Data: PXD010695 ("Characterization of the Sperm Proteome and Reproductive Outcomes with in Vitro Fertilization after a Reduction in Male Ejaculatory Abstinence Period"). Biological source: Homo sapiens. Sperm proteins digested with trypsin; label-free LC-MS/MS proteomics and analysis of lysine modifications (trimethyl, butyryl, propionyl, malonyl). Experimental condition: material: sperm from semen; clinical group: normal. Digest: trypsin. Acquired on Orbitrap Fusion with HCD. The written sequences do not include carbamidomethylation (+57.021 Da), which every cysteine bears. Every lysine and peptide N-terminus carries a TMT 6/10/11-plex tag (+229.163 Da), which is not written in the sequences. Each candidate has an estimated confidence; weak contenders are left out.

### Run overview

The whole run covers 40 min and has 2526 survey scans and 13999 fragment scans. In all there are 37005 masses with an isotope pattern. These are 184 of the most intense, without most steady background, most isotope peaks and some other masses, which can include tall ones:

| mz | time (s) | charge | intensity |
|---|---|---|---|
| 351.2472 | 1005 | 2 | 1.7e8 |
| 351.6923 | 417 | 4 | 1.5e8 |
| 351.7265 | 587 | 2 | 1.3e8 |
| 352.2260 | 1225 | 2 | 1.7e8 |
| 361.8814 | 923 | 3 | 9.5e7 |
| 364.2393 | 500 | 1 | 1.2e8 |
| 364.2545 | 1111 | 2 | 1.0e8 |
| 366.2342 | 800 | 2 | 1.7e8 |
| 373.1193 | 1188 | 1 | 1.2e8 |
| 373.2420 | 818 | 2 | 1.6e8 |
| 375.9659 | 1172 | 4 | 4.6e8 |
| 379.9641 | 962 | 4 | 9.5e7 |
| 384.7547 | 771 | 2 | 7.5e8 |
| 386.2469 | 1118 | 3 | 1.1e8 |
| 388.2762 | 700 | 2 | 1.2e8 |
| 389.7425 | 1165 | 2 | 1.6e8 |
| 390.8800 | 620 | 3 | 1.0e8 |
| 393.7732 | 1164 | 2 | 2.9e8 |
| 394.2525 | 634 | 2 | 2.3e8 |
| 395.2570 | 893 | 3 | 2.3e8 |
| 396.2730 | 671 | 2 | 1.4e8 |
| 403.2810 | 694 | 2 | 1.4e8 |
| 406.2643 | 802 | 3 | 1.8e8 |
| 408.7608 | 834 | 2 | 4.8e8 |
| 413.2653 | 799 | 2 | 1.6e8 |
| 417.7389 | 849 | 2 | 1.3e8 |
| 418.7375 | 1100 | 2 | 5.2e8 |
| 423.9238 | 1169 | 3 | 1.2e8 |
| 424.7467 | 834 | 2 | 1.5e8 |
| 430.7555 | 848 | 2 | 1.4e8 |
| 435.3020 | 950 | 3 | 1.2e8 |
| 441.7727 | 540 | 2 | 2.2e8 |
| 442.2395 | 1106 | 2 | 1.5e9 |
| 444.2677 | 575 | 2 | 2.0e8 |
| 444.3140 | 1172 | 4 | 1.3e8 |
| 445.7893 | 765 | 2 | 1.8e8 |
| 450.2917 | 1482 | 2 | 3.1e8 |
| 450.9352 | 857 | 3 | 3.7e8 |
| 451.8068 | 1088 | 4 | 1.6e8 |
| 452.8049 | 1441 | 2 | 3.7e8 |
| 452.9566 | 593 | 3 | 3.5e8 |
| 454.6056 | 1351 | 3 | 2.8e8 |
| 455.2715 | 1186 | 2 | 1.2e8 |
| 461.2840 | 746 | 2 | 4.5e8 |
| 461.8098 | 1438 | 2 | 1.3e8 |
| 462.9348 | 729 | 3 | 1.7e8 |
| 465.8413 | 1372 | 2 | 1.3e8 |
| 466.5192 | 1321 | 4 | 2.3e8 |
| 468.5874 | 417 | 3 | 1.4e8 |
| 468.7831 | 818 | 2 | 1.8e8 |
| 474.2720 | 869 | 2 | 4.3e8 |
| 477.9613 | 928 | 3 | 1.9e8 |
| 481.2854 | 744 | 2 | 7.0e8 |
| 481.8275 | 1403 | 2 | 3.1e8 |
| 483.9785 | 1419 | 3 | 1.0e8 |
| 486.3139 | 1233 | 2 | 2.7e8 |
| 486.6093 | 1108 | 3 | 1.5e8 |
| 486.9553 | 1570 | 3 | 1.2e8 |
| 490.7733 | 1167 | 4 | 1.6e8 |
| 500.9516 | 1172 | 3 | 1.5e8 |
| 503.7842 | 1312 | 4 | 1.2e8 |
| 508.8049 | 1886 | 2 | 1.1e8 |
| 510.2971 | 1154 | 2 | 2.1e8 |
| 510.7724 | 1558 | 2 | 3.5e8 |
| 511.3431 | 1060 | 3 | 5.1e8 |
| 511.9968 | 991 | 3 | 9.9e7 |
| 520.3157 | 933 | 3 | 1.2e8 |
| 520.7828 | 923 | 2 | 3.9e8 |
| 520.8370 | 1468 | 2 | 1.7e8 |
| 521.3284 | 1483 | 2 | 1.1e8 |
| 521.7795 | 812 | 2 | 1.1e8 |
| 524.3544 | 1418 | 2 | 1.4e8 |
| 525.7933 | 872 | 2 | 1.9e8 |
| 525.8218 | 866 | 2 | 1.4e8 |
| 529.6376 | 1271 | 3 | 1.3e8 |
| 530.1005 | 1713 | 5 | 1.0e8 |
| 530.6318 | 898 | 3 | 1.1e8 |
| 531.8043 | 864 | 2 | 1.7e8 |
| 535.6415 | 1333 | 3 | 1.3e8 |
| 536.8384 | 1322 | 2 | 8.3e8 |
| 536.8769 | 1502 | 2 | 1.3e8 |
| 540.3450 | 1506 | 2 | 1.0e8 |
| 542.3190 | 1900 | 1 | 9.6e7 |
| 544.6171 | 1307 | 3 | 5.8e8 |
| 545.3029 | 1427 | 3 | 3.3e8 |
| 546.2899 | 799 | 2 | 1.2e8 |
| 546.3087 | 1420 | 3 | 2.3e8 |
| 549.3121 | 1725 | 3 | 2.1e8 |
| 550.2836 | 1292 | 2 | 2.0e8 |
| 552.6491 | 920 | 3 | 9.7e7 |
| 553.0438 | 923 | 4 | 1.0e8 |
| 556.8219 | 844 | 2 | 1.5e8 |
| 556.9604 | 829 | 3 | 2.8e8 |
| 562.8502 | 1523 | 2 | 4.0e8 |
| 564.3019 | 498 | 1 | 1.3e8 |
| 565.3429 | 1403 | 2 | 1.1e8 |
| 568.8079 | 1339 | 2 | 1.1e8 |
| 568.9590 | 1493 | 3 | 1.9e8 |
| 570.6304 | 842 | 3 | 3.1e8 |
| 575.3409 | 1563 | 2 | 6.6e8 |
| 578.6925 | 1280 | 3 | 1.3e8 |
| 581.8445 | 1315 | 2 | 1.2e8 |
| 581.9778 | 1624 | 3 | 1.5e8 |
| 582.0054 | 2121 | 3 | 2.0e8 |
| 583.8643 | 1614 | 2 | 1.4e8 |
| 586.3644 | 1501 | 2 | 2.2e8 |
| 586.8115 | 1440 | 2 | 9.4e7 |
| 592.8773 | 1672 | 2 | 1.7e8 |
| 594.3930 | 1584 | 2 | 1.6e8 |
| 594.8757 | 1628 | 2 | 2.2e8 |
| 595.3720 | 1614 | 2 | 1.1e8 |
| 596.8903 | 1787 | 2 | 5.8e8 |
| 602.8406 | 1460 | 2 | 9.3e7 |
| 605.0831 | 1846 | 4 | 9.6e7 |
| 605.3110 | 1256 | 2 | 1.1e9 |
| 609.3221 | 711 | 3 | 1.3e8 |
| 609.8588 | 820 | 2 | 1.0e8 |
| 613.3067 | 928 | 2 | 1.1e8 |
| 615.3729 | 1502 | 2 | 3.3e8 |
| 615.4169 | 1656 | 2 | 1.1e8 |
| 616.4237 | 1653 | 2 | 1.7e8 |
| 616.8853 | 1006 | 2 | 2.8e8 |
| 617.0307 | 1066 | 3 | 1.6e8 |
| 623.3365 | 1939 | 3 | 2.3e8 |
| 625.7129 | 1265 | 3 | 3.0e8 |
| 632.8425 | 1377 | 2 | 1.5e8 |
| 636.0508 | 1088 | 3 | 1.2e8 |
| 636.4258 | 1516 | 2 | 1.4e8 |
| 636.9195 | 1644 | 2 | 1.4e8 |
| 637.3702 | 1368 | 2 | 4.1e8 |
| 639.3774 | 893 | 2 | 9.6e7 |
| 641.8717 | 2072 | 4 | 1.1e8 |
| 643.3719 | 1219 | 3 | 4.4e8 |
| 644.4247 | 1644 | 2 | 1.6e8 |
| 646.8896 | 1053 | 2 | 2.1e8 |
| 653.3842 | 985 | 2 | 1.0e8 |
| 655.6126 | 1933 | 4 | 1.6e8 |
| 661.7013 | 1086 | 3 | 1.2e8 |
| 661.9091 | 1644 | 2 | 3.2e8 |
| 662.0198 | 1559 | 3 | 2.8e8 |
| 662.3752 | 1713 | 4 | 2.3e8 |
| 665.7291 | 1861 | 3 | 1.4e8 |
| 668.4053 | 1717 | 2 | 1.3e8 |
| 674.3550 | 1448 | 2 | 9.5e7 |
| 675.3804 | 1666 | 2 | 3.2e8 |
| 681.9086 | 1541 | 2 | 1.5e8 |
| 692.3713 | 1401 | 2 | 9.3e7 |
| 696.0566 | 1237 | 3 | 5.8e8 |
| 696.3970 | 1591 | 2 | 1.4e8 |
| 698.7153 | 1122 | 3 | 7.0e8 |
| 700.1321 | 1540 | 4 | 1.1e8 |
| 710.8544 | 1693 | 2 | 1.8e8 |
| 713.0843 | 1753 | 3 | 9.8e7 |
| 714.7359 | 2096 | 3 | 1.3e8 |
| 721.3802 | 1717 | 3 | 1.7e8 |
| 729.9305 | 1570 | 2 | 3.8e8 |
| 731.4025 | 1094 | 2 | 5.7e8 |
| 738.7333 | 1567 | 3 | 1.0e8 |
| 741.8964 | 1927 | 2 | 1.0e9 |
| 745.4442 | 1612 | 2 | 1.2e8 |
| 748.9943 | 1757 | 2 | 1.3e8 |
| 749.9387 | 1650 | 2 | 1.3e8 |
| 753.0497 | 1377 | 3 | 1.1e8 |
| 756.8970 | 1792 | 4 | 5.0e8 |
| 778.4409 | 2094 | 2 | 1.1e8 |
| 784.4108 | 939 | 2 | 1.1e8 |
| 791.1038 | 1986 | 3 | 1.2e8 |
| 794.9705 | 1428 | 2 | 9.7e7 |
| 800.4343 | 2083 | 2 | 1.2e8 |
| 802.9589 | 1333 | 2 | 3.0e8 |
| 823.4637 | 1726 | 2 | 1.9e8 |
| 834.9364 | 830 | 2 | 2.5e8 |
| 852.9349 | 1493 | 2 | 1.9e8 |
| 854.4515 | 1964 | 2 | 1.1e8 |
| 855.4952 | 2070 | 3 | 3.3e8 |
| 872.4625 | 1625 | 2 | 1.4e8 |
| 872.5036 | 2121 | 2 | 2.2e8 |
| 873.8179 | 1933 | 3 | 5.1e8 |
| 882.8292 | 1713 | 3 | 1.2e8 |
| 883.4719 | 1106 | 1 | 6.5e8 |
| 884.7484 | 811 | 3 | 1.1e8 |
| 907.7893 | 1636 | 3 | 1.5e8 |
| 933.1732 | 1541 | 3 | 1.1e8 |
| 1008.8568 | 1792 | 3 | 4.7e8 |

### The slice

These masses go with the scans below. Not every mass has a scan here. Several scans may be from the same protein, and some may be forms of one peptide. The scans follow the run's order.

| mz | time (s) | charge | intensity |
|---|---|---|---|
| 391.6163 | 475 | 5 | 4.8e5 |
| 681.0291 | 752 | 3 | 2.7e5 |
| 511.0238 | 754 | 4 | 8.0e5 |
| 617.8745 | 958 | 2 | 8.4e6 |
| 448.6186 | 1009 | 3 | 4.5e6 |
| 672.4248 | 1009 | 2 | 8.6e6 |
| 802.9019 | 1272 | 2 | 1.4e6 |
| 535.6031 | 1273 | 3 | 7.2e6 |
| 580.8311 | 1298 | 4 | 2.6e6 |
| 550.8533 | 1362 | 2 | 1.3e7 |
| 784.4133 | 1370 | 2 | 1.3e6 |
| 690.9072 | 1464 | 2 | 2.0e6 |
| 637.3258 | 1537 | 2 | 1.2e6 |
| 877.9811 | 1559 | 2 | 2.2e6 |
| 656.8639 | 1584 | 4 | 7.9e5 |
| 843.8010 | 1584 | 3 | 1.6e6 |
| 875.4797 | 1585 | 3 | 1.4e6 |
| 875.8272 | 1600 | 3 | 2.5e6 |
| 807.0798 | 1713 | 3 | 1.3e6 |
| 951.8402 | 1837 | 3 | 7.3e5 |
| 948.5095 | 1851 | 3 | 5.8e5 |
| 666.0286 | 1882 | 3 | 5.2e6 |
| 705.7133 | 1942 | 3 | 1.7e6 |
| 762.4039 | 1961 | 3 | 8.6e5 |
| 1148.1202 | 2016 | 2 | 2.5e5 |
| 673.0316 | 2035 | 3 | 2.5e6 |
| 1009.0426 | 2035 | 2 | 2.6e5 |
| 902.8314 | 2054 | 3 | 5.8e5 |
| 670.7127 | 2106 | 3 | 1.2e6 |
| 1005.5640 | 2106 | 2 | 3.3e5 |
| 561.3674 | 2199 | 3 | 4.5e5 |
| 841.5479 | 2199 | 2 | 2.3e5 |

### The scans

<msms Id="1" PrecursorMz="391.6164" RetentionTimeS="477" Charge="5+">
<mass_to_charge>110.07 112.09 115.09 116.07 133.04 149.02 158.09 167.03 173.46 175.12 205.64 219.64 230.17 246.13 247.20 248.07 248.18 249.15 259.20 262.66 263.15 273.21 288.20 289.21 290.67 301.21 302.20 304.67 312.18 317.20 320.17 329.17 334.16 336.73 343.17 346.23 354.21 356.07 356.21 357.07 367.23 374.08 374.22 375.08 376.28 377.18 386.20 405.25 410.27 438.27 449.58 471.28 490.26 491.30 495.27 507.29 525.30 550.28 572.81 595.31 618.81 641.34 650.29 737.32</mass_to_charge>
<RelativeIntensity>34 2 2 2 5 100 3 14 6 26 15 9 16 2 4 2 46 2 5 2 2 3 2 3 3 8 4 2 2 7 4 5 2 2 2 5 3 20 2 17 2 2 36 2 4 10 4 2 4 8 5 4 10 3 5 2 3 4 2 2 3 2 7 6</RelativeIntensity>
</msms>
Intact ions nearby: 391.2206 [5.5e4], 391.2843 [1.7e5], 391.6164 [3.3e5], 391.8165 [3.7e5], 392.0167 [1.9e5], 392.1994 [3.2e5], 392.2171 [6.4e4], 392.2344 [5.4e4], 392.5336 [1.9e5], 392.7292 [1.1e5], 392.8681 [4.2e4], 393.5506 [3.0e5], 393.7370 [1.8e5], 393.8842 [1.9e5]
Match: no reliable match

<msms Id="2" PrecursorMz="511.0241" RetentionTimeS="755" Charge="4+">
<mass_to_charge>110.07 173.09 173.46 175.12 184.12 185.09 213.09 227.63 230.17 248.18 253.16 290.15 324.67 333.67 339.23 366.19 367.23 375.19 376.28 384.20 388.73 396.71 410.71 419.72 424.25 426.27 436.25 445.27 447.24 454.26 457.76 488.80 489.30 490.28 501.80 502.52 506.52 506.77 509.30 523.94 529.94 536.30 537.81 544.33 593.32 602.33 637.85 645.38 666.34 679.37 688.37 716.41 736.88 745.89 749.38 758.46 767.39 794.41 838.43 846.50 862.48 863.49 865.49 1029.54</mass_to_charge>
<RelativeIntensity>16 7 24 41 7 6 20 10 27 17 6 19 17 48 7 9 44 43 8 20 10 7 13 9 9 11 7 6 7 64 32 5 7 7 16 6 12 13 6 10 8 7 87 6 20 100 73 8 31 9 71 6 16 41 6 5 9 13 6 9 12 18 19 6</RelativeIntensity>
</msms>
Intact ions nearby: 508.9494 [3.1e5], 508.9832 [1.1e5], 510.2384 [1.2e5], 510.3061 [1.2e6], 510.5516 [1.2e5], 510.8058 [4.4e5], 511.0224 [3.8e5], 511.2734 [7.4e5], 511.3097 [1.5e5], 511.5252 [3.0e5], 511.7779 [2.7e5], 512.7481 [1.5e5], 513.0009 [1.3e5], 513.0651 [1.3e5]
Match: HSPDTAEGQLKEDR
Match probability: 0.99
Other contenders: n/a
From: Rapamycin-insensitive companion of mTOR (RICTOR, Q6R327)
Labelled peaks:
mz,ion
110.07,immonium H
173.09,internal TA
175.12,y1
184.12,b1 2+
185.09,internal SP
213.09,internal PD
227.63,b2 2+
230.17,tag ion
290.15,y2
324.67,b4-H2O 2+
333.67,b4 2+
339.23,a1
367.23,b1
375.19,b5-H2O 2+
384.20,b5 2+
388.73,y4 2+
410.71,b6-H2O 2+
419.72,b6 2+
426.27,a2
436.25,b2-H2O
445.27,y5 2+
454.26,b2
506.52,p-H2O 4+
506.77,p-NH3 4+
509.30,y6 2+
529.94,y12 3+
537.81,y7 2+
593.32,y8-H2O 2+
602.33,y8 2+
637.85,y9 2+
666.34,b4
679.37,y10-H2O 2+
688.37,y10 2+
736.88,y11-H2O 2+
745.89,y11 2+
749.38,b5-H2O
767.39,b5
794.41,y12 2+
838.43,b6

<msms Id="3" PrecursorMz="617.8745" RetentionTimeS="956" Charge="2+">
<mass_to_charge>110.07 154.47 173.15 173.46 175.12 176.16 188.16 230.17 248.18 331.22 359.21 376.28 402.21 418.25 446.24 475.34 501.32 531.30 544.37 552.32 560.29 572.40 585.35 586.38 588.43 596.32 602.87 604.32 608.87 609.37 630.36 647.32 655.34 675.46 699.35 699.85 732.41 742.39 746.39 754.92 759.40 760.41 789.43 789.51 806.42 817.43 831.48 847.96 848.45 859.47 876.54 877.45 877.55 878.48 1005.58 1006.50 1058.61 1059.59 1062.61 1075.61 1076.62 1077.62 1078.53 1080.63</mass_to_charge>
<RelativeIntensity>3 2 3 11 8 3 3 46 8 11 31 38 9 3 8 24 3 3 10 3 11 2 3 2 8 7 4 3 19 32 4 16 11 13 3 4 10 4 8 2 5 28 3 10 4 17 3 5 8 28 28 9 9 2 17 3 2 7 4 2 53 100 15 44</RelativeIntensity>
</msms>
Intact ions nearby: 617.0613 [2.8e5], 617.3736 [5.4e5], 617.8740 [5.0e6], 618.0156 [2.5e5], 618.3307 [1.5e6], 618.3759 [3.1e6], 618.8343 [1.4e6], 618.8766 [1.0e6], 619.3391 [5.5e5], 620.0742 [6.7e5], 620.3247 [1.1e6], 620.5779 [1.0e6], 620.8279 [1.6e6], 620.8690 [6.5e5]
Match: ESNSIVK
Match probability: 0.99
Other contenders: n/a
From: Coatomer subunit beta' (COPB2, P35606)
Labelled peaks:
mz,ion
230.17,tag ion
331.22,a1
359.21,b1
376.28,y1
418.25,a2
446.24,b2
475.34,y2
560.29,b3
588.43,y3
608.87,p-H2O 2+
647.32,b4
675.46,y4
732.41,a5
742.39,b5-H2O
760.41,b5
789.51,y5
831.48,a6
859.47,b6
876.54,y6
Further peaks fit a co-eluting peptide: EATTNAPFR (2+), giving y1 175.12, b3 531.30, y5 604.32, b5 746.39, y7 806.42, b6 817.43, y8 877.45

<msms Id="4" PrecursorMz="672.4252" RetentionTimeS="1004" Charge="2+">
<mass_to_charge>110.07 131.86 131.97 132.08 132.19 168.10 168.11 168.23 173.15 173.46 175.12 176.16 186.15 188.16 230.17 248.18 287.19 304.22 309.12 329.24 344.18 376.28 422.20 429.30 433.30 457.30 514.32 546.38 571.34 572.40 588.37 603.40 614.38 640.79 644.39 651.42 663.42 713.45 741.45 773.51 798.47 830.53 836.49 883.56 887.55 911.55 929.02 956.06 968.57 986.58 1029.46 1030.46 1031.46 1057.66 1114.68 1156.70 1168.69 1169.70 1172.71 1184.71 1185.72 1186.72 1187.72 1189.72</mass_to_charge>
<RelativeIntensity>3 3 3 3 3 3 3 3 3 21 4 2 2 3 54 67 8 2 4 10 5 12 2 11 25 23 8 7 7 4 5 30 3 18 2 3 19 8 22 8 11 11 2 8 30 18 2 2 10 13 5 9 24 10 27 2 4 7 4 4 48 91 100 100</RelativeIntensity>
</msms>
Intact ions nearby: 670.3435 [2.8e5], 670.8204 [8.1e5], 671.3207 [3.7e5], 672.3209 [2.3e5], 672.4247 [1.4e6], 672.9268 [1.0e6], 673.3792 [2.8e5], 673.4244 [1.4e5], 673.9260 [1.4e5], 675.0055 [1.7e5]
Match: IGGGGVQLGK
Match probability: 0.90
Other contenders: GIGGGVQLGK - 0.10
The peaks leave doubt about the order of one residue pair.
From: Desmocollin-2 (DSC2, Q02487)
Labelled peaks for the first candidate:
mz,ion
230.17,tag ion
376.28,y1
429.30,a3
433.30,y2
457.30,b3
514.32,b4
546.38,y3
571.34,b5
663.42,p-H2O 2+
773.51,y5
798.47,b7
830.53,y6
883.56,a8
887.55,y7
911.55,b8
968.57,b9

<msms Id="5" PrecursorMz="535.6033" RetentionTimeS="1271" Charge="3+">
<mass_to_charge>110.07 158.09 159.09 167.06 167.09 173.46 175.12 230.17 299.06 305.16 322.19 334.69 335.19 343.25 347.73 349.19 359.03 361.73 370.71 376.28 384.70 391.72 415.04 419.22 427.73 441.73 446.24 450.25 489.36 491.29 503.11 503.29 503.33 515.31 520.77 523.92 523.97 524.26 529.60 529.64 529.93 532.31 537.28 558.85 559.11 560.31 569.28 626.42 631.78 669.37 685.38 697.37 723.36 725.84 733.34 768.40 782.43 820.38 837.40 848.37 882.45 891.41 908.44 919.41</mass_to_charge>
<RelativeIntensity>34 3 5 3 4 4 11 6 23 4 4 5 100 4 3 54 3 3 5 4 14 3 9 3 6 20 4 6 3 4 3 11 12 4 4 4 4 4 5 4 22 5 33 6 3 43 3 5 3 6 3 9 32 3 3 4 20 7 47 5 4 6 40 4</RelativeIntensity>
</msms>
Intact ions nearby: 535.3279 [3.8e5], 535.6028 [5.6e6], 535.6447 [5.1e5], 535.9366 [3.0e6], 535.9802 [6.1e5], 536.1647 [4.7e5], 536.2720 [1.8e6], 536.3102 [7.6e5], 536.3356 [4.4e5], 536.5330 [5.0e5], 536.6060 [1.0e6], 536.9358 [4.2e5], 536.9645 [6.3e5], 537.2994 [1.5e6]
Match: LCGHANWSQFR
Match probability: 0.99
Other contenders: n/a
From: Insulin-like peptide INSL6 (INSL6, Q9Y581)
Labelled peaks:
mz,ion
110.07,immonium H
158.09,y1-NH3
159.09,immonium W
175.12,y1
230.17,tag ion
305.16,y2-NH3
322.19,y2
343.25,b1
349.19,b4 2+
384.70,b5 2+
441.73,b6 2+
450.25,y3
503.29,b2
529.60,p-H2O 3+
529.93,p-NH3 3+
532.31,a3
537.28,y4
560.31,b3
569.28,b8-H2O 2+
631.78,y10 2+
669.37,a4
697.37,b4
723.36,y5
768.40,b5
820.38,y6-NH3
837.40,y6
882.45,b6
891.41,y7-NH3
908.44,y7

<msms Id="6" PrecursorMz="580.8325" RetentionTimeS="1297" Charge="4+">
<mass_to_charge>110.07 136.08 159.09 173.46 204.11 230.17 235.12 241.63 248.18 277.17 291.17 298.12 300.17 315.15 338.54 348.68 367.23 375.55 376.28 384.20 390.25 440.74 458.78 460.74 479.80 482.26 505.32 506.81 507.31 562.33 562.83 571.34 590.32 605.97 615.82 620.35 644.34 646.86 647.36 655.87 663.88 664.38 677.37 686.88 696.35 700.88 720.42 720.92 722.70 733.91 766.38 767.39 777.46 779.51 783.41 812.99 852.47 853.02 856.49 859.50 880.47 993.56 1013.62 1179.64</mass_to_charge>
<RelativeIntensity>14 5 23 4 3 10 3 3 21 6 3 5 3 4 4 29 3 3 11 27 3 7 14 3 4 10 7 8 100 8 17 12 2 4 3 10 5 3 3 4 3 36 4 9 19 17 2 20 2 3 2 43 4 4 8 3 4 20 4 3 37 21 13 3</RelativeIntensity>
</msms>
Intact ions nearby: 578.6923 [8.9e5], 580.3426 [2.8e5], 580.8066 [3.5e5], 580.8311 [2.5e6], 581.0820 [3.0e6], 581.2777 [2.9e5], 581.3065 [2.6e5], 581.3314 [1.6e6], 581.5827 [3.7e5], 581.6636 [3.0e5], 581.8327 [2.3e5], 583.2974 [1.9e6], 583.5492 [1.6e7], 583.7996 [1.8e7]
Match: no reliable match

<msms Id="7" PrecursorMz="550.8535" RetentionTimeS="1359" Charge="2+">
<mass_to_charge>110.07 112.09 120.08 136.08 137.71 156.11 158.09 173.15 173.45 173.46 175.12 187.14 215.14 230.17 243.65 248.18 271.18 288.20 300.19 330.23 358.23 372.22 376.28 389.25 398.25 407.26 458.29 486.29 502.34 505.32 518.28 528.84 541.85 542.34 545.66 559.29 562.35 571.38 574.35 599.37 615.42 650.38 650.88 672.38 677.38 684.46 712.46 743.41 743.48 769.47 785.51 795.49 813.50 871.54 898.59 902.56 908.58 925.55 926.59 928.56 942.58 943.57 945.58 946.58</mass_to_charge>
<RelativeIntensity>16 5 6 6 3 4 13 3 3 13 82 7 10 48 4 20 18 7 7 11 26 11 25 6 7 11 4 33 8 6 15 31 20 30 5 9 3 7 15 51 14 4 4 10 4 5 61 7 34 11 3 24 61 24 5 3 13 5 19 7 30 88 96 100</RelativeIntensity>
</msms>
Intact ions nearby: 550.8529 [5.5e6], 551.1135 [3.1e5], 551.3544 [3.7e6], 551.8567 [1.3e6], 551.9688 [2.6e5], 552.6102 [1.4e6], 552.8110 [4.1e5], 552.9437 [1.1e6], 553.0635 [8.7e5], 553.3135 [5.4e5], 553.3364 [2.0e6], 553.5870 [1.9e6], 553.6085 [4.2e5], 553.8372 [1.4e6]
Match: QQLITIR
Match probability: 0.75
Other contenders: QQLLTLR - 0.25
Leucine and isoleucine cannot be told apart here.
From: Dynein axonemal heavy chain 6 (DNAH6, Q9C0G6) (or a close relative)
Labelled peaks for the first candidate:
mz,ion
112.09,immonium R-NH3
158.09,y1-NH3
175.12,y1
187.14,internal IT-CO
215.14,internal IT
230.17,tag ion
271.18,y2-NH3
288.20,y2
330.23,a1
358.23,b1
372.22,y3-NH3
389.25,y3
458.29,a2
486.29,b2
502.34,y4
541.85,p-H2O 2+
542.34,p-NH3 2+
571.38,a3
599.37,b3
615.42,y5
684.46,a4
712.46,b4
743.48,y6
785.51,a5
795.49,b5-H2O
813.50,b5
898.59,a6
908.58,b6-H2O
926.59,b6

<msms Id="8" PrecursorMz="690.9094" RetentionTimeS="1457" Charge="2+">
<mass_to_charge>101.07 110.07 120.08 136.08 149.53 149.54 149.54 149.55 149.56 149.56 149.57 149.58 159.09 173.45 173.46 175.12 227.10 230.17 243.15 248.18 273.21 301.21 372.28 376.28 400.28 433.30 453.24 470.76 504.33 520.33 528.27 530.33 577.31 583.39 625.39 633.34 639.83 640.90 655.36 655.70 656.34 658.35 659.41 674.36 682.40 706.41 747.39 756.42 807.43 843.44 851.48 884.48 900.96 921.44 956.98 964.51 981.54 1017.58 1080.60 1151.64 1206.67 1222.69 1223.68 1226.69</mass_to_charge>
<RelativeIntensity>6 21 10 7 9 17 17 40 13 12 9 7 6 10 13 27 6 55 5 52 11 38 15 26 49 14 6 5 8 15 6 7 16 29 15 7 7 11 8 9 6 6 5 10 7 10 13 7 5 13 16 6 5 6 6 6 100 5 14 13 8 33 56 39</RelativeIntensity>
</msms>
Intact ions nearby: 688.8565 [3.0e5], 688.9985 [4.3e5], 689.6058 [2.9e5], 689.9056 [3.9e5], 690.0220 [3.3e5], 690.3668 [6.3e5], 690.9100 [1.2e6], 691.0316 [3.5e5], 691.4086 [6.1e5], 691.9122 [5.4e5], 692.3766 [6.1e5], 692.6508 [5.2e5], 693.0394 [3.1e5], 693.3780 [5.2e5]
Match: AVPGAPELLER
Match probability: 0.99
Other contenders: n/a
From: Chronophin (PDXP, Q96GD0)
Labelled peaks:
mz,ion
175.12,y1
230.17,tag ion
273.21,a1
301.21,b1
372.28,a2
400.28,b2
530.33,y4
625.39,b5
756.42,y6
851.48,b7
884.48,y8
964.51,y9-NH3
981.54,y9
1080.60,y10

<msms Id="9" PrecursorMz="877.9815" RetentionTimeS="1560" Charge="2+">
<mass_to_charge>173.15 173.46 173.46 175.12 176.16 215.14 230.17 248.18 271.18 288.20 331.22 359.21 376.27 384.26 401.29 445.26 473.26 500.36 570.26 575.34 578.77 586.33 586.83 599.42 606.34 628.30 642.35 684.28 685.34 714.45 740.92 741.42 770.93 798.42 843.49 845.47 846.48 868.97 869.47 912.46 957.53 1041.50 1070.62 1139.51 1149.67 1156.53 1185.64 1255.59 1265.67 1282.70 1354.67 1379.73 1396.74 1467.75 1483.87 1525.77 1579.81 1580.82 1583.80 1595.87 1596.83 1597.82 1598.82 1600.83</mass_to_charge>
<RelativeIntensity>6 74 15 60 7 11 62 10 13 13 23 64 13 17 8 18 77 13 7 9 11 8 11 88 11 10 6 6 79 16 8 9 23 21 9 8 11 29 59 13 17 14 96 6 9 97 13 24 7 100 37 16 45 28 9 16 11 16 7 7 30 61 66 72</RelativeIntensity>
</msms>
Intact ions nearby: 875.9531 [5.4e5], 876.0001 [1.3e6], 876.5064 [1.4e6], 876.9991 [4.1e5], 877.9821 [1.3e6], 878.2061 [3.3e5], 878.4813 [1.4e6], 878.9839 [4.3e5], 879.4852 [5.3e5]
Match: ENPDLNEDVVLIR
Match probability: 0.99
Other contenders: n/a
From: Dynein axonemal heavy chain 6 (DNAH6, Q9C0G6)
Labelled peaks:
mz,ion
175.12,y1
230.17,tag ion
271.18,y2-NH3
288.20,y2
331.22,a1
359.21,b1
384.26,y3-NH3
401.29,y3
445.26,a2
473.26,b2
500.36,y4
599.42,y5
684.28,internal PDLNED
685.34,b4
714.45,y6
798.42,b5
843.49,y7
868.97,p-H2O 2+
869.47,p-NH3 2+
912.46,b6
957.53,y8
1041.50,b7
1070.62,y9
1139.51,b8-NH3
1156.53,b8
1185.64,y10
1255.59,b9
1265.67,y11-NH3
1282.70,y11
1354.67,b10
1379.73,y12-NH3
1396.74,y12
1467.75,b11

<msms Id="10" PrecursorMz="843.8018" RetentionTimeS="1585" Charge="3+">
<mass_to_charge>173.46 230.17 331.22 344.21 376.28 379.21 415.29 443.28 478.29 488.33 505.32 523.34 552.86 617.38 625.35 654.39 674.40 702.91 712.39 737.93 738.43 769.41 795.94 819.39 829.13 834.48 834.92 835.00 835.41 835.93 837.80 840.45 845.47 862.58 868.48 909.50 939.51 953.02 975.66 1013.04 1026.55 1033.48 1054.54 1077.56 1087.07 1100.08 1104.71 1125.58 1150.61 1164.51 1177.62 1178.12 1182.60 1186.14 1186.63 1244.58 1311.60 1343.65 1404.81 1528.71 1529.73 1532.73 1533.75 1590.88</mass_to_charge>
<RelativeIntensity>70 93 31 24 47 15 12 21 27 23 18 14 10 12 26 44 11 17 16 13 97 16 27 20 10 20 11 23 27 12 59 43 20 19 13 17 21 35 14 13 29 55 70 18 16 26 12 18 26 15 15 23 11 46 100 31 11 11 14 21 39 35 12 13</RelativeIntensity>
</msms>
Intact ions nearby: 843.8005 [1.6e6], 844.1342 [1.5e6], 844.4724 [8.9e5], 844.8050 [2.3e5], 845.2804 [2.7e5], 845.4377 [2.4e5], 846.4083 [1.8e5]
Match: TFFSQVDAGNEELKEK
Match probability: 0.99
Other contenders: n/a
From: Dynein axonemal heavy chain 6 (DNAH6, Q9C0G6)
Labelled peaks:
mz,ion
230.17,tag ion
331.22,b1
376.28,y1
478.29,b2
488.33,y4 2+
505.32,y2
552.86,y5 2+
617.38,y6 2+
625.35,b3
674.40,y7 2+
702.91,y8 2+
712.39,b4
738.43,y9 2+
795.94,y10 2+
837.80,p-H2O 3+
840.45,b5
845.47,y11 2+
862.58,y3
909.50,y12 2+
939.51,b6
953.02,y13 2+
975.66,y4
1013.04,b14 2+
1026.55,y14 2+
1054.54,b7
1077.56,b15 2+
1100.08,y15 2+
1104.71,y5
1125.58,b8
1182.60,b9
1404.81,y8
1590.88,y10
Further peaks fit a co-eluting peptide: NVSCEVDMFK (2+), giving b2 443.28, y2 523.34, y3 654.39, y4 769.41, y5 868.48, b7 1033.48, y8 1244.58, b9 1311.60, y9 1343.65

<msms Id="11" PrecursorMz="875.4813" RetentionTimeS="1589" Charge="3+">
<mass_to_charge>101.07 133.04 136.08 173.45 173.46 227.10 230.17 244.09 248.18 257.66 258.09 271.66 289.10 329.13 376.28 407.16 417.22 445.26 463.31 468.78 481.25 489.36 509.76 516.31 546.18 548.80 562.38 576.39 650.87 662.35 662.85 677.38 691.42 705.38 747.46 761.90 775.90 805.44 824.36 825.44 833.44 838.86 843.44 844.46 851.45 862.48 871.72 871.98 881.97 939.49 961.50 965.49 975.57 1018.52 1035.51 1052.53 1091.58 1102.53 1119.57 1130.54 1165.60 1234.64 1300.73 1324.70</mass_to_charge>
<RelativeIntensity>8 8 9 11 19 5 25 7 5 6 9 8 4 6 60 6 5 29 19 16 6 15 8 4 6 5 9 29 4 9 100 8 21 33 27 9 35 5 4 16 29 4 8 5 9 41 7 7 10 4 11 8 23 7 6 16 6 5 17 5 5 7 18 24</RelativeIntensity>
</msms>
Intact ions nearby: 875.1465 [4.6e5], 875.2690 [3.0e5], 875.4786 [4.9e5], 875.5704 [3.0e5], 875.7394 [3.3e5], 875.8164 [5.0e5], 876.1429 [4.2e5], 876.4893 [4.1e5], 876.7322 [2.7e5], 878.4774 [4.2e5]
Match: SKFDCLDPEVLN(+0.98)GQVSK
Match probability: 0.99
Other contenders: n/a
From: Dynein axonemal heavy chain 6 (DNAH6, Q9C0G6)
Labelled peaks:
mz,ion
101.07,immonium Q
133.04,immonium C(cam)
227.10,internal PE
230.17,tag ion
376.28,y1
463.31,y2
468.78,b4 2+
548.80,b5 2+
562.38,y3
650.87,y10 2+
662.85,b7 2+
747.46,y5
775.90,b9 2+
825.44,b10 2+
862.48,y6
881.97,b11 2+
939.49,b12 2+
975.57,y7
1300.73,y10
1324.70,b7

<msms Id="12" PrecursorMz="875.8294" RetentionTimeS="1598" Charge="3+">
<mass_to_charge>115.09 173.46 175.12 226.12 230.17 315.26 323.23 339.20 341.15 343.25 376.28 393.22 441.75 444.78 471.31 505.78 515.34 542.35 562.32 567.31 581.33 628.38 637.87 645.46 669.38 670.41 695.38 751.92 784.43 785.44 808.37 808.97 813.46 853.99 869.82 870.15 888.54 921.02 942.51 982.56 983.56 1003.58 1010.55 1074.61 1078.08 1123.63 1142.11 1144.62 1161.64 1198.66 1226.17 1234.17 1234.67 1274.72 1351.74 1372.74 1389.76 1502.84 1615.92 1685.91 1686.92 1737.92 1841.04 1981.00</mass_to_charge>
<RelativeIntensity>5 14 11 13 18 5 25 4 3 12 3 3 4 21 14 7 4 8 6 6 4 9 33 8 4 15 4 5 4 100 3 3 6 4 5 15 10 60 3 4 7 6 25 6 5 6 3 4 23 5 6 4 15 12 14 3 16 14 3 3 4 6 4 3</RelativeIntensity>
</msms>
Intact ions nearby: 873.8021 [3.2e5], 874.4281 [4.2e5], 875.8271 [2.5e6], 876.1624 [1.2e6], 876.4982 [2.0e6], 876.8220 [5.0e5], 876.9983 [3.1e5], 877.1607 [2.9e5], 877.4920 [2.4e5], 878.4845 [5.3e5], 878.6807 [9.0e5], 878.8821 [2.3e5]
Match: LQAQDPQILDISADQDKIR
Match probability: 0.99
Other contenders: n/a
From: Dynein axonemal heavy chain 6 (DNAH6, Q9C0G6)
Labelled peaks:
mz,ion
175.12,y1
226.12,internal PQ
230.17,tag ion
315.26,a1
323.23,y3 2+
339.20,internal PQI
341.15,internal QDP
343.25,b1
444.78,y5 2+
471.31,b2
542.35,b3
567.31,internal PQILD
581.33,y8 2+
637.87,y9 2+
645.46,y3
670.41,b4
695.38,y10 2+
751.92,y11 2+
785.44,b5
869.82,p-H2O 3+
870.15,p-NH3 3+
888.54,y5
921.02,y14 2+
982.56,a7
1003.58,y6
1010.55,b7
1074.61,y7
1078.08,y17 2+
1123.63,b8
1142.11,y18 2+
1144.62,y8-NH3
1161.64,y8
1226.17,b18 2+
1274.72,y9
1351.74,b10
1389.76,y10
1502.84,y11
1615.92,y12
1737.92,b14
1841.04,y14
1981.00,b16

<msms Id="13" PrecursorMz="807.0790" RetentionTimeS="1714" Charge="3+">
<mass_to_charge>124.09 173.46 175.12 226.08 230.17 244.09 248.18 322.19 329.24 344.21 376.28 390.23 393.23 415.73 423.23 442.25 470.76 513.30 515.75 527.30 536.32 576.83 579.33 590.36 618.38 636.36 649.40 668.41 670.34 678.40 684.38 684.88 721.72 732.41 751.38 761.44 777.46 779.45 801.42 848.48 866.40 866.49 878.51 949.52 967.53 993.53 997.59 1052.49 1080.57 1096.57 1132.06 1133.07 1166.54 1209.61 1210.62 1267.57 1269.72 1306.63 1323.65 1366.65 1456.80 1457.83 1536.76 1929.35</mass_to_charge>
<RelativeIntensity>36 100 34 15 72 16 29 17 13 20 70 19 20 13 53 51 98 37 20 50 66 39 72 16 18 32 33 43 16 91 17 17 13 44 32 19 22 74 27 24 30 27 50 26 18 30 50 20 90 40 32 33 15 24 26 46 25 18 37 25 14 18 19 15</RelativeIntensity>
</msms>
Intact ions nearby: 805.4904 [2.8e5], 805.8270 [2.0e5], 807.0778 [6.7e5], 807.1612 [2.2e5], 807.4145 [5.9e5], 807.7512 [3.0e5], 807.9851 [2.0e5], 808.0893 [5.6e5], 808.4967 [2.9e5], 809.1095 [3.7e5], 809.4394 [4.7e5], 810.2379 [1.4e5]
Match: VSYVTSTENESDTQILTFR
Match probability: 0.99
Other contenders: n/a
From: Dynein axonemal heavy chain 6 (DNAH6, Q9C0G6)
Labelled peaks:
mz,ion
175.12,y1
226.08,internal EN-H2O
230.17,tag ion
244.09,internal EN
322.19,y2
329.24,b1
423.23,y3
536.32,y4
579.33,b3
649.40,y5
678.40,b4
761.44,b5-H2O
777.46,y6
779.45,b5
848.48,b6-H2O
878.51,y7
949.52,b7-H2O
967.53,b7
993.53,y8
1080.57,y9
1096.57,b8
1209.61,y10
1210.62,b9
1306.63,y11-NH3
1323.65,y11

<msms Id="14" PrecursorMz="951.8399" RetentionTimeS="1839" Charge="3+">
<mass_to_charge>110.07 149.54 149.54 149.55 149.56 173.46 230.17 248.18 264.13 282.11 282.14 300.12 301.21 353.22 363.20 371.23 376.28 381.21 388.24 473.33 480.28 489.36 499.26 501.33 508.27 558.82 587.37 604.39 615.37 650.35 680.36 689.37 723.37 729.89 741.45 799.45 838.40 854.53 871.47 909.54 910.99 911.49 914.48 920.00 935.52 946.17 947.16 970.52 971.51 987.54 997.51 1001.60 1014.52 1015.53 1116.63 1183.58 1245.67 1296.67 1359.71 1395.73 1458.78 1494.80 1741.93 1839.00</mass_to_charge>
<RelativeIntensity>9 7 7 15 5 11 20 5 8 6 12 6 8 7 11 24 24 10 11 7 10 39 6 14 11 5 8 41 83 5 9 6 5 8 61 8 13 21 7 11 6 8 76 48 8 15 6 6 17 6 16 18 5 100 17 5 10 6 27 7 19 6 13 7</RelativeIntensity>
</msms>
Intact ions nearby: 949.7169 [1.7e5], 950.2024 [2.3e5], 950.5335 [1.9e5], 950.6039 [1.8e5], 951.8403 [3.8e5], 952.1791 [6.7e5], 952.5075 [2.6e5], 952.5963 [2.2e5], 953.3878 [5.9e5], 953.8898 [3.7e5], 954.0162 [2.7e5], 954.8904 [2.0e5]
Match: ASLNPSDTPPSVVNEDFLHDLK
Match probability: 0.99
Other contenders: n/a
From: Alkyldihydroxyacetonephosphate synthase, peroxisomal (AGPS, O00116)
Labelled peaks:
mz,ion
110.07,immonium H
230.17,tag ion
264.13,internal PPS-H2O
282.11,internal PSD-H2O
282.14,internal PPS
300.12,internal PSD
301.21,b1
371.23,y4 2+
376.28,y1
381.21,internal PPSV
388.24,b2
473.33,a3
480.28,internal PPSVV
489.36,y2
501.33,b3
558.82,y7 2+
587.37,a4
604.39,y3
615.37,b4
680.36,y9 2+
729.89,y10 2+
741.45,y4
799.45,b6
854.53,y5
871.47,y13 2+
910.99,y14-H2O 2+
911.49,y14-NH3 2+
914.48,b7
920.00,y14 2+
946.17,p-NH3 3+
970.52,y15 2+
997.51,b8-H2O
1001.60,y6
1015.53,b8
1116.63,y7
1245.67,y8
1296.67,b11
1359.71,y9
1395.73,b12
1458.78,y10
1494.80,b13
1741.93,y13
1839.00,y14

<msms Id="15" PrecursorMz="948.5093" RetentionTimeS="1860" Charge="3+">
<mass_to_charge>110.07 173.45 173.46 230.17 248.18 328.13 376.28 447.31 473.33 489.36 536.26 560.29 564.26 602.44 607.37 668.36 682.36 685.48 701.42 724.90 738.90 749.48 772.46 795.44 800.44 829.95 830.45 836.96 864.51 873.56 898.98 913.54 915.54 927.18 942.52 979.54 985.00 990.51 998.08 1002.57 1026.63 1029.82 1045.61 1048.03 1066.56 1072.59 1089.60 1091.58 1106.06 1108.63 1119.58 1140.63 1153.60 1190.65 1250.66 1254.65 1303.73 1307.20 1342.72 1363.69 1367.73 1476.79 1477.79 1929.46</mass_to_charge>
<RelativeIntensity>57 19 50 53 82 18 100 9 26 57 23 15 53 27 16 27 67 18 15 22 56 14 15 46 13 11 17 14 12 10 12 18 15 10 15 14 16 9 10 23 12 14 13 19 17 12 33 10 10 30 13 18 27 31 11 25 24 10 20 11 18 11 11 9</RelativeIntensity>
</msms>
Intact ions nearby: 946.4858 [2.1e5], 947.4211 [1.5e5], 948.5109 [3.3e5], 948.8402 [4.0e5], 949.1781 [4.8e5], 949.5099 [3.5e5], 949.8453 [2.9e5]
Match: CIAVHPTQ(-17.03)PFILTSSDDM(+15.99)LIK
Match probability: 0.65
Other contenders: something unlisted - 0.35
From: Coatomer subunit beta' (COPB2, P35606), if the peptide is right
Labelled peaks:
mz,ion
110.07,immonium H
230.17,tag ion
376.28,y1
489.36,y2
560.29,b8 2+
602.44,y3
682.36,b10 2+
685.48,y4-CH4SO
738.90,b11 2+
749.48,y4
795.44,b12 2+
836.96,b13-H2O 2+
864.51,y5
915.54,y6-CH4SO
927.18,p-CH4SO 3+
979.54,y6
990.51,b16 2+
1002.57,y7-CH4SO
1048.03,b17 2+
1066.56,y7
1089.60,y8-CH4SO
1091.58,a8
1119.58,b8
1153.60,y8
1190.65,y9-CH4SO
1254.65,y9
1303.73,y10-CH4SO
1363.69,b10
1367.73,y10
1476.79,b11
1477.79,b11 iso1

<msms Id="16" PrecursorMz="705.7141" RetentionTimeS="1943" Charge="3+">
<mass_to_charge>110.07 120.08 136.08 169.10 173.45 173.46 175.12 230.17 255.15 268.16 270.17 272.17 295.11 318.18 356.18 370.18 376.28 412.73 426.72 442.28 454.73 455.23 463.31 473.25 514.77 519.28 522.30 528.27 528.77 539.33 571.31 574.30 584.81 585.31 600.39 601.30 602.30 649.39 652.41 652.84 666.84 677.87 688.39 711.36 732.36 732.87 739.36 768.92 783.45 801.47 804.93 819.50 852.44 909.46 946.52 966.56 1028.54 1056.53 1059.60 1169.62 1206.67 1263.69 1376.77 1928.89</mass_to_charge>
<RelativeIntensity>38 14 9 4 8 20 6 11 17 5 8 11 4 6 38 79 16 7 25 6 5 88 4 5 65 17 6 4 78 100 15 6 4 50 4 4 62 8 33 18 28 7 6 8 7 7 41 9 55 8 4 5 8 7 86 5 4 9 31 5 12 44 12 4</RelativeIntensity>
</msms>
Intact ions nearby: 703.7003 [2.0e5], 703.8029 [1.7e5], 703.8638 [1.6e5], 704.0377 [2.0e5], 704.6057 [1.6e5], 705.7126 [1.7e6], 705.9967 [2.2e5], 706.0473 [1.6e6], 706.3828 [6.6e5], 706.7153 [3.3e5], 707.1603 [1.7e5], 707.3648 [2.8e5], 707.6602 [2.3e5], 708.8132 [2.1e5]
Match: ENEHLGFLYMIPAVPR
Match probability: 0.99
Other contenders: n/a
From: Dynein axonemal heavy chain 6 (DNAH6, Q9C0G6)
Labelled peaks:
mz,ion
110.07,immonium H
120.08,immonium F
136.08,immonium Y
169.10,internal PA
175.12,y1
230.17,tag ion
255.15,y2-NH3
268.16,internal PAV
270.17,y5 2+
272.17,y2
295.11,internal YM
318.18,internal LGF
370.18,b4 2+
426.72,b5 2+
442.28,y4
455.23,b6 2+
473.25,b2
522.30,y5-NH3
528.77,b7 2+
539.33,y5
574.30,a3
585.31,b8 2+
602.30,b3
652.41,y6
666.84,b9 2+
711.36,a4
732.36,b10 2+
732.87,b10 2+ iso1
739.36,b4
783.45,y7
852.44,b5
909.46,b6
946.52,y8
1028.54,a7
1056.53,b7
1059.60,y9
1169.62,b8
1206.67,y10
1263.69,y11
1376.77,y12

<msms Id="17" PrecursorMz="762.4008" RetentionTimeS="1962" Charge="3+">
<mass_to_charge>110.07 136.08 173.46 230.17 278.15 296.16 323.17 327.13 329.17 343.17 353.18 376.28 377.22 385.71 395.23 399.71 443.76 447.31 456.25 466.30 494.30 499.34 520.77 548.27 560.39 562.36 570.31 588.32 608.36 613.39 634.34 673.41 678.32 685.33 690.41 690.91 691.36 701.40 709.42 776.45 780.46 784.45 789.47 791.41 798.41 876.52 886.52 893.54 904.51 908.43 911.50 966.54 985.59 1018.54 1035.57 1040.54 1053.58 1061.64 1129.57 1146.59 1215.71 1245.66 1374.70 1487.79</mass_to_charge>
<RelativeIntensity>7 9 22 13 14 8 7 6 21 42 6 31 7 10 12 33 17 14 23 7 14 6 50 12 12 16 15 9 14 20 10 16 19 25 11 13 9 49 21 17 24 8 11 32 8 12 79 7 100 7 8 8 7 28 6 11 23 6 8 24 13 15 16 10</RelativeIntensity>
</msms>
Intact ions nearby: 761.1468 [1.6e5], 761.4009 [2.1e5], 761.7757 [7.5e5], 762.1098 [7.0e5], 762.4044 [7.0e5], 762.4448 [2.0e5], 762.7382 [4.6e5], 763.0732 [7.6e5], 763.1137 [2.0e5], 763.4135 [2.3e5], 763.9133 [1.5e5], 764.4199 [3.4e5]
Match: TGCHLLEVQNIITELCR
Match probability: 0.99
Other contenders: n/a
From: Rapamycin-insensitive companion of mTOR (RICTOR, Q6R327)
Labelled peaks:
mz,ion
110.07,immonium H
230.17,tag ion
343.17,b4 2+
399.71,b5 2+
456.25,b6 2+
520.77,b7 2+
548.27,b3
570.31,b8 2+
634.34,b9 2+
678.32,y5
685.33,b4
691.36,b10 2+
791.41,y6
798.41,b5
911.50,b6
1018.54,y8
1040.54,b7
1129.57,y9-NH3
1146.59,y9
1245.66,y10
1374.70,y11
1487.79,y12

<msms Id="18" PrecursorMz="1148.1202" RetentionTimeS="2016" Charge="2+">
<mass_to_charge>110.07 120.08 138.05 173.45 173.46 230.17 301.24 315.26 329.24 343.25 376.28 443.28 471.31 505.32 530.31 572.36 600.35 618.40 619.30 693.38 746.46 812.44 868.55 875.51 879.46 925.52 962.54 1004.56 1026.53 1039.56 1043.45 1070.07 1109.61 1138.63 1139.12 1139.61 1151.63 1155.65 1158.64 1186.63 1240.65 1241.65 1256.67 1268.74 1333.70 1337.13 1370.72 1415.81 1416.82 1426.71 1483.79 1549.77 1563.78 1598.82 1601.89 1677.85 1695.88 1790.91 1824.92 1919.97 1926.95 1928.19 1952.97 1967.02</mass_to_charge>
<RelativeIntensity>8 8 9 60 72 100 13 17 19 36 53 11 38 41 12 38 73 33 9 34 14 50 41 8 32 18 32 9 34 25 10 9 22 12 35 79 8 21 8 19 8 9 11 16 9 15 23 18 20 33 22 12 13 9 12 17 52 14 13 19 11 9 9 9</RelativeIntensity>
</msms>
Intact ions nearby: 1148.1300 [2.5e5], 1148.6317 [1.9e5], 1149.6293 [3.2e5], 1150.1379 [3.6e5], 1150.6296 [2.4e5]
Match: LQEPDINFFSEQLEK
Match probability: 0.99
Other contenders: n/a
From: Dynein axonemal heavy chain 6 (DNAH6, Q9C0G6)
Labelled peaks:
mz,ion
120.08,immonium F
230.17,tag ion
315.26,a1
343.25,b1
376.28,y1
471.31,b2
505.32,y2
572.36,a3
600.35,b3
618.40,y3
746.46,y4
812.44,b5
875.51,y5
925.52,b6
962.54,y6
1039.56,b7
1109.61,y7
1139.12,p-H2O 2+
1139.61,p-NH3 2+
1158.64,a8
1186.63,b8
1256.67,y8
1333.70,b9
1370.72,y9
1483.79,y10
1549.77,b11
1598.82,y11
1677.85,b12
1695.88,y12
1790.91,b13
1824.92,y13
1919.97,b14
1952.97,y14

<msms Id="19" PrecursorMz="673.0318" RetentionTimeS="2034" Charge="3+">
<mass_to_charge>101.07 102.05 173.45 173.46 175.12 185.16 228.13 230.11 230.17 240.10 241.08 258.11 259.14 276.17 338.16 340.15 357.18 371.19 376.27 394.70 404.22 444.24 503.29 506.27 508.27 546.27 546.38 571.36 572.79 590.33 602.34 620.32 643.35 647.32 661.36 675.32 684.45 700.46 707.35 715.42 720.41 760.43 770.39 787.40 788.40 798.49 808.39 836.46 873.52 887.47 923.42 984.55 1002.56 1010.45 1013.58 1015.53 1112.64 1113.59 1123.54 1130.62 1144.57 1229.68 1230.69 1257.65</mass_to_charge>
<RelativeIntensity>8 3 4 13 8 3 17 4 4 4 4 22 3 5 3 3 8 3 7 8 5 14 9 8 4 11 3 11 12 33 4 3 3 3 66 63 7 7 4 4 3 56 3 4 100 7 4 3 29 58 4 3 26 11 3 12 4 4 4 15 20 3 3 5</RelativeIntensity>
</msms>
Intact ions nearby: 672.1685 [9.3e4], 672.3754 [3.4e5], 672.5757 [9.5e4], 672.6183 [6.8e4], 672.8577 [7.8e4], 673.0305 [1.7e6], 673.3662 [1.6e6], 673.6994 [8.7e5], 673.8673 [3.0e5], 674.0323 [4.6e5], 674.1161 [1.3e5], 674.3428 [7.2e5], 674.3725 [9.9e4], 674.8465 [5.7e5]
Match: SNDEIVQELVASVQTR
Match probability: 0.99
Other contenders: n/a
From: Dynein axonemal heavy chain 6 (DNAH6, Q9C0G6)
Labelled peaks:
mz,ion
101.07,immonium Q
102.05,immonium E
175.12,y1
228.13,internal VQ
230.11,internal QT
230.17,tag ion
240.10,internal QE-H2O
258.11,internal QE
259.14,y2-NH3
276.17,y2
357.18,internal VQE
371.19,internal QEL
404.22,y3
503.29,y4
546.27,b3
590.33,y5
643.35,y6-H2O
647.32,a4
661.36,y6
675.32,b4
760.43,y7
770.39,b5-H2O
788.40,b5
873.52,y8
887.47,b6
984.55,y9-H2O
1002.56,y9
1015.53,b7
1113.59,y10-NH3
1130.62,y10
1144.57,b8
1229.68,y11
1230.69,y11 iso1
1257.65,b9

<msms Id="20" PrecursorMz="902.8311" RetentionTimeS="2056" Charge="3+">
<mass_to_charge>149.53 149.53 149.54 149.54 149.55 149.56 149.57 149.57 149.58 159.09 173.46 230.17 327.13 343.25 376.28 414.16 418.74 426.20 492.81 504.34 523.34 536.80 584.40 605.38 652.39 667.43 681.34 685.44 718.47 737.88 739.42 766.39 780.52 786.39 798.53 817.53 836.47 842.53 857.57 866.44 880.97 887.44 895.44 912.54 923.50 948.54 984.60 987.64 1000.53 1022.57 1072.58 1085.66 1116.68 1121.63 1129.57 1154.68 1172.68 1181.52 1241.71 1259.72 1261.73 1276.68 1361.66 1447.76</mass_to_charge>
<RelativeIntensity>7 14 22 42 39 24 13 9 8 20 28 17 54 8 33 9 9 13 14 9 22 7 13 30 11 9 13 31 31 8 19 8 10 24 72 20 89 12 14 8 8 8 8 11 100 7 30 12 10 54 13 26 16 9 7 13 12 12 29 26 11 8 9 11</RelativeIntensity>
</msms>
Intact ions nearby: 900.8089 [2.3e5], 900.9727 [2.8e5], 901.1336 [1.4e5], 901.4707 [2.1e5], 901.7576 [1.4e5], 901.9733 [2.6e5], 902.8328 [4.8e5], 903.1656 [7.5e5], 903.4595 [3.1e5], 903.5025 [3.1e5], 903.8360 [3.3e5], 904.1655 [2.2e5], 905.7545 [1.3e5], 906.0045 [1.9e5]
Match: LIQTIWTSSPNDVVSPSEFK
Match probability: 0.99
Other contenders: n/a
From: Ubiquitin carboxyl-terminal hydrolase 2 (USP2, O75604)
Labelled peaks:
mz,ion
159.09,immonium W
230.17,tag ion
327.13,internal PND
343.25,b1
376.28,y1
414.16,internal SPND
418.74,y5 2+
426.20,internal PNDV
523.34,y2
584.40,b3
652.39,y3
667.43,b4-H2O
685.44,b4
739.42,y4
780.52,b5-H2O
798.53,b5
836.47,y5
923.50,y6
984.60,b6
1022.57,y7
1085.66,b7
1121.63,y8
1154.68,b8-H2O
1172.68,b8
1241.71,b9-H2O
1259.72,b9
1447.76,y11

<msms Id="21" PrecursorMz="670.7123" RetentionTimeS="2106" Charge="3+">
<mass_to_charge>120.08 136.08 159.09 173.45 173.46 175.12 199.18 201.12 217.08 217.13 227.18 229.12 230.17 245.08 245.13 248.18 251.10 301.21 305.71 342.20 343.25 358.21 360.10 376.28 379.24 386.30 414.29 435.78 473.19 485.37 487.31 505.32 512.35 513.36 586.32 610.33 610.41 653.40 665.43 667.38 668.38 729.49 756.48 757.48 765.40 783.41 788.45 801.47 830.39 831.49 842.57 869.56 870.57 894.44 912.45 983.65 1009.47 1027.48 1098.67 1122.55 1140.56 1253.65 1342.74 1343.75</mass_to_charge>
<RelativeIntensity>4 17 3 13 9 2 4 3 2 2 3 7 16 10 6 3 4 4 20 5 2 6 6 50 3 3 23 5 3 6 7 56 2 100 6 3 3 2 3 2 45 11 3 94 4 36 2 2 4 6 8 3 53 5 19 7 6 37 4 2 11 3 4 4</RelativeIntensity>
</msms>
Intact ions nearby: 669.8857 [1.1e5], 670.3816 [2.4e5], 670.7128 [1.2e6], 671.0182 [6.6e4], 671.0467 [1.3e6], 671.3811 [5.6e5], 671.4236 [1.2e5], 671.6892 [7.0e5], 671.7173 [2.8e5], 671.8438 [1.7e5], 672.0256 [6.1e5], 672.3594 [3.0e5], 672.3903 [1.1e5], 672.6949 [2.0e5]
Match: ALVPFLLDEDYEK
Match probability: 0.99
Other contenders: n/a
From: Signal-transducing adaptor protein 2 (STAP2, Q9UGK3)
Labelled peaks:
mz,ion
120.08,immonium F
136.08,immonium Y
199.18,internal LL-CO
201.12,internal LD-CO
217.08,internal DE-CO
217.13,internal PF-CO
227.18,internal LL
229.12,internal LD
230.17,tag ion
245.08,internal DE
245.13,internal PF
301.21,b1
342.20,internal LLD
358.21,internal PFL
360.10,internal DED
376.28,y1
386.30,a2
414.29,b2
473.19,internal LDED
485.37,a3
487.31,y2-H2O
505.32,y2
513.36,b3
586.32,internal PFLLD
610.41,b4
668.38,y3
729.49,a5
757.48,b5
765.40,y4-H2O
783.41,y4
842.57,a6
870.57,b6
894.44,y5-H2O
912.45,y5
983.65,b7
1009.47,y6-H2O
1027.48,y6
1098.67,b8
1122.55,y7-H2O
1140.56,y7
1253.65,y8
1342.74,b10
1343.75,b10 iso1

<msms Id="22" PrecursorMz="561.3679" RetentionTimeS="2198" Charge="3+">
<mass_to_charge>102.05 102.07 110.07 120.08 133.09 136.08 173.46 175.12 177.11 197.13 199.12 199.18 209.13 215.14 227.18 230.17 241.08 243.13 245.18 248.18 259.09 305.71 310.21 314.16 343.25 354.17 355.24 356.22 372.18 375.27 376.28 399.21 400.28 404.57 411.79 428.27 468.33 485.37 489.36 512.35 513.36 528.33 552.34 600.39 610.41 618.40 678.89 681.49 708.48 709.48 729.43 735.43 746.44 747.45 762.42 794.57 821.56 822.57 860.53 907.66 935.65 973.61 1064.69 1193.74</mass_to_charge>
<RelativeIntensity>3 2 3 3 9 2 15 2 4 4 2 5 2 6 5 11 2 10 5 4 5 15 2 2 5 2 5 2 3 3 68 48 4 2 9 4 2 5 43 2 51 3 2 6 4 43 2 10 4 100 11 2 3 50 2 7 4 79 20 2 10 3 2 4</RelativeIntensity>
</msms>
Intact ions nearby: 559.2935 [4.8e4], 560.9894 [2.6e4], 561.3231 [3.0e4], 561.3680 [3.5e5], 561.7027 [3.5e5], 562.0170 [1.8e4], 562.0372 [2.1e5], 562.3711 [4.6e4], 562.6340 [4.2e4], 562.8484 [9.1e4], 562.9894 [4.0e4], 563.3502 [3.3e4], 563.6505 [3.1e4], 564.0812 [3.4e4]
Match: LGLPVLLEELK
Match probability: 0.99
Other contenders: n/a
From: Dynein axonemal heavy chain 6 (DNAH6, Q9C0G6)
Labelled peaks:
mz,ion
102.05,immonium E
197.13,internal PV
199.18,internal LL-CO
215.14,internal LE-CO
227.18,internal LL
230.17,tag ion
241.08,internal EE-H2O
243.13,internal LE
245.18,y2 2+
259.09,internal EE
310.21,internal LPV
343.25,b1
354.17,internal LEE-H2O
356.22,internal LLE
372.18,internal LEE
376.28,y1
400.28,b2
485.37,a3
489.36,y2
513.36,b3
528.33,y7-NH3 2+
552.34,internal PVLLE
600.39,y3-H2O
610.41,b4
618.40,y3
681.49,a5
709.48,b5
729.43,y4-H2O
747.45,y4
794.57,a6
822.57,b6
860.53,y5
907.66,a7
935.65,b7
973.61,y6
1064.69,b8
1193.74,b9

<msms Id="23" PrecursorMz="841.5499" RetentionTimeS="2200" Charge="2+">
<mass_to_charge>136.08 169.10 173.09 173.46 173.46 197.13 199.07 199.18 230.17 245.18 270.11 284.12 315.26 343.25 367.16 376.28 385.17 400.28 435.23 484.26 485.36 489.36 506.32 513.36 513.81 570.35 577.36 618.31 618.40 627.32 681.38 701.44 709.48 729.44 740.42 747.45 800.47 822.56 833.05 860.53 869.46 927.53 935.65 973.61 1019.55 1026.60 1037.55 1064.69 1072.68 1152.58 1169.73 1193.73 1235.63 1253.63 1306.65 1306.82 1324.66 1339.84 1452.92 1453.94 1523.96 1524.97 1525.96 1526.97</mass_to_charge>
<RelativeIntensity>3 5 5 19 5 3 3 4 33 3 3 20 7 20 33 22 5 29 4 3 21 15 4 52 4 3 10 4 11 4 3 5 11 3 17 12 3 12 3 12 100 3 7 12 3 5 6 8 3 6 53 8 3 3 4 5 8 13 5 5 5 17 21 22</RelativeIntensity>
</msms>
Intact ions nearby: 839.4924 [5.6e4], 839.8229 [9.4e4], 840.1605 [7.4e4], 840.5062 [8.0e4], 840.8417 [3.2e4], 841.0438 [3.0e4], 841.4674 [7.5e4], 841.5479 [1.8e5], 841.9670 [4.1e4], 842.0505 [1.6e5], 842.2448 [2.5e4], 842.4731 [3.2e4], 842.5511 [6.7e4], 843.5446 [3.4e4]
Same neutral mass as scan 22, in a different charge state and at about the same time. Recurring here: that scan's b8, b9, y1, y2, y3, y4, y5 and y6.
Match: LGLPVLLEELK
Match probability: 0.99
Other contenders: n/a
From: Dynein axonemal heavy chain 6 (DNAH6, Q9C0G6)
Labelled peaks:
mz,ion
197.13,internal PV
230.17,tag ion
315.26,a1
343.25,b1
376.28,y1
400.28,b2
485.36,a3
489.36,y2
513.36,b3
618.40,y3
681.38,internal PVLLEE
709.48,b5
729.44,y4-H2O
747.45,y4
822.56,b6
860.53,y5
935.65,b7
973.61,y6
1064.69,b8
1072.68,y7
1169.73,y8
1193.73,b9
1306.82,b10
1339.84,y10

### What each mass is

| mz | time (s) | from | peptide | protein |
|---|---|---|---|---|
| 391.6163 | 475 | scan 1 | unlabelled | - |
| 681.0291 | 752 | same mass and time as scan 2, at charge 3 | HSPDTAEGQLKEDR | RICTOR |
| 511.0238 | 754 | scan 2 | HSPDTAEGQLKEDR | RICTOR |
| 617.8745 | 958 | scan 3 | ESNSIVK | COPB2 |
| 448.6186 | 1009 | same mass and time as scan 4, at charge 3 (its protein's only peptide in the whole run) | IGGGGVQLGK | DSC2 (rests on one peptide) |
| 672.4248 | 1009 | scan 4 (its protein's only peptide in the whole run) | IGGGGVQLGK | DSC2 (rests on one peptide) |
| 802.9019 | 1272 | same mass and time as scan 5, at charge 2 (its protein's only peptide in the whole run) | LCGHANWSQFR | INSL6 (rests on one peptide) |
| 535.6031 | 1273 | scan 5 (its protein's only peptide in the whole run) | LCGHANWSQFR | INSL6 (rests on one peptide) |
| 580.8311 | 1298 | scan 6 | unlabelled | - |
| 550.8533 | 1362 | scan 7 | QQLITIR (I or L uncertain) | DNAH6 (or a close relative) |
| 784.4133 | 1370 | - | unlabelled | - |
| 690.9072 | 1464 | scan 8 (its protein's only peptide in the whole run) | AVPGAPELLER | PDXP (rests on one peptide) |
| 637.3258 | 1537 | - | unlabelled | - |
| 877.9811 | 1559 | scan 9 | ENPDLNEDVVLIR | DNAH6 |
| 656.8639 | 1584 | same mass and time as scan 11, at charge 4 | SKFDCLDPEVLN(+0.98)GQVSK | DNAH6 |
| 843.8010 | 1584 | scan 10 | TFFSQVDAGNEELKEK | DNAH6 |
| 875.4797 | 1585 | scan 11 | SKFDCLDPEVLN(+0.98)GQVSK | DNAH6 |
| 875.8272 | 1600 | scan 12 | LQAQDPQILDISADQDKIR | DNAH6 |
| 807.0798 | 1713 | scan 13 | VSYVTSTENESDTQILTFR | DNAH6 |
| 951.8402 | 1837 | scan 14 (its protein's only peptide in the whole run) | ASLNPSDTPPSVVNEDFLHDLK | AGPS (rests on one peptide) |
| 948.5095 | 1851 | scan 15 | CIAVHPTQ(-17.03)PFILTSSDDM(+15.99)LIK (uncertain) | COPB2, if the peptide is right |
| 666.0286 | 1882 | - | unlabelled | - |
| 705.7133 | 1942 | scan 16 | ENEHLGFLYMIPAVPR | DNAH6 |
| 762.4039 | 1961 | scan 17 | TGCHLLEVQNIITELCR | RICTOR |
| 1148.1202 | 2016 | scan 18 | LQEPDINFFSEQLEK | DNAH6 |
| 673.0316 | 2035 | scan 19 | SNDEIVQELVASVQTR | DNAH6 |
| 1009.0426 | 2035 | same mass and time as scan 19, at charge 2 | SNDEIVQELVASVQTR | DNAH6 |
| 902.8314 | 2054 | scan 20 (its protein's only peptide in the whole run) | LIQTIWTSSPNDVVSPSEFK | USP2 (rests on one peptide) |
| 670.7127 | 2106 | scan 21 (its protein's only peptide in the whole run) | ALVPFLLDEDYEK | STAP2 (rests on one peptide) |
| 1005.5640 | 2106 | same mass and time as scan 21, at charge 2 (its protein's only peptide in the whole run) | ALVPFLLDEDYEK | STAP2 (rests on one peptide) |
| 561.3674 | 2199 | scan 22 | LGLPVLLEELK | DNAH6 |
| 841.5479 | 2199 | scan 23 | LGLPVLLEELK | DNAH6 |

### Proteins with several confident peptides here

- Scans 2 and 17: 2 peptides of Rapamycin-insensitive companion of mTOR (RICTOR, Q6R327). These scans cover residues 264-277 and 891-907 of its 1708 residues.
- Scans 7, 9, 10, 11, 12, 13, 16, 18, 19, 22 and 23: 10 peptides of Dynein axonemal heavy chain 6 (DNAH6, Q9C0G6). These scans cover residues 36-54, 195-210, 638-652, 824-842, 909-925, 1539-1545, 1662-1674, 2618-2633, 3118-3128 and 3853-3868 of its 4158 residues. 1 of the peptides could also come from a close relative.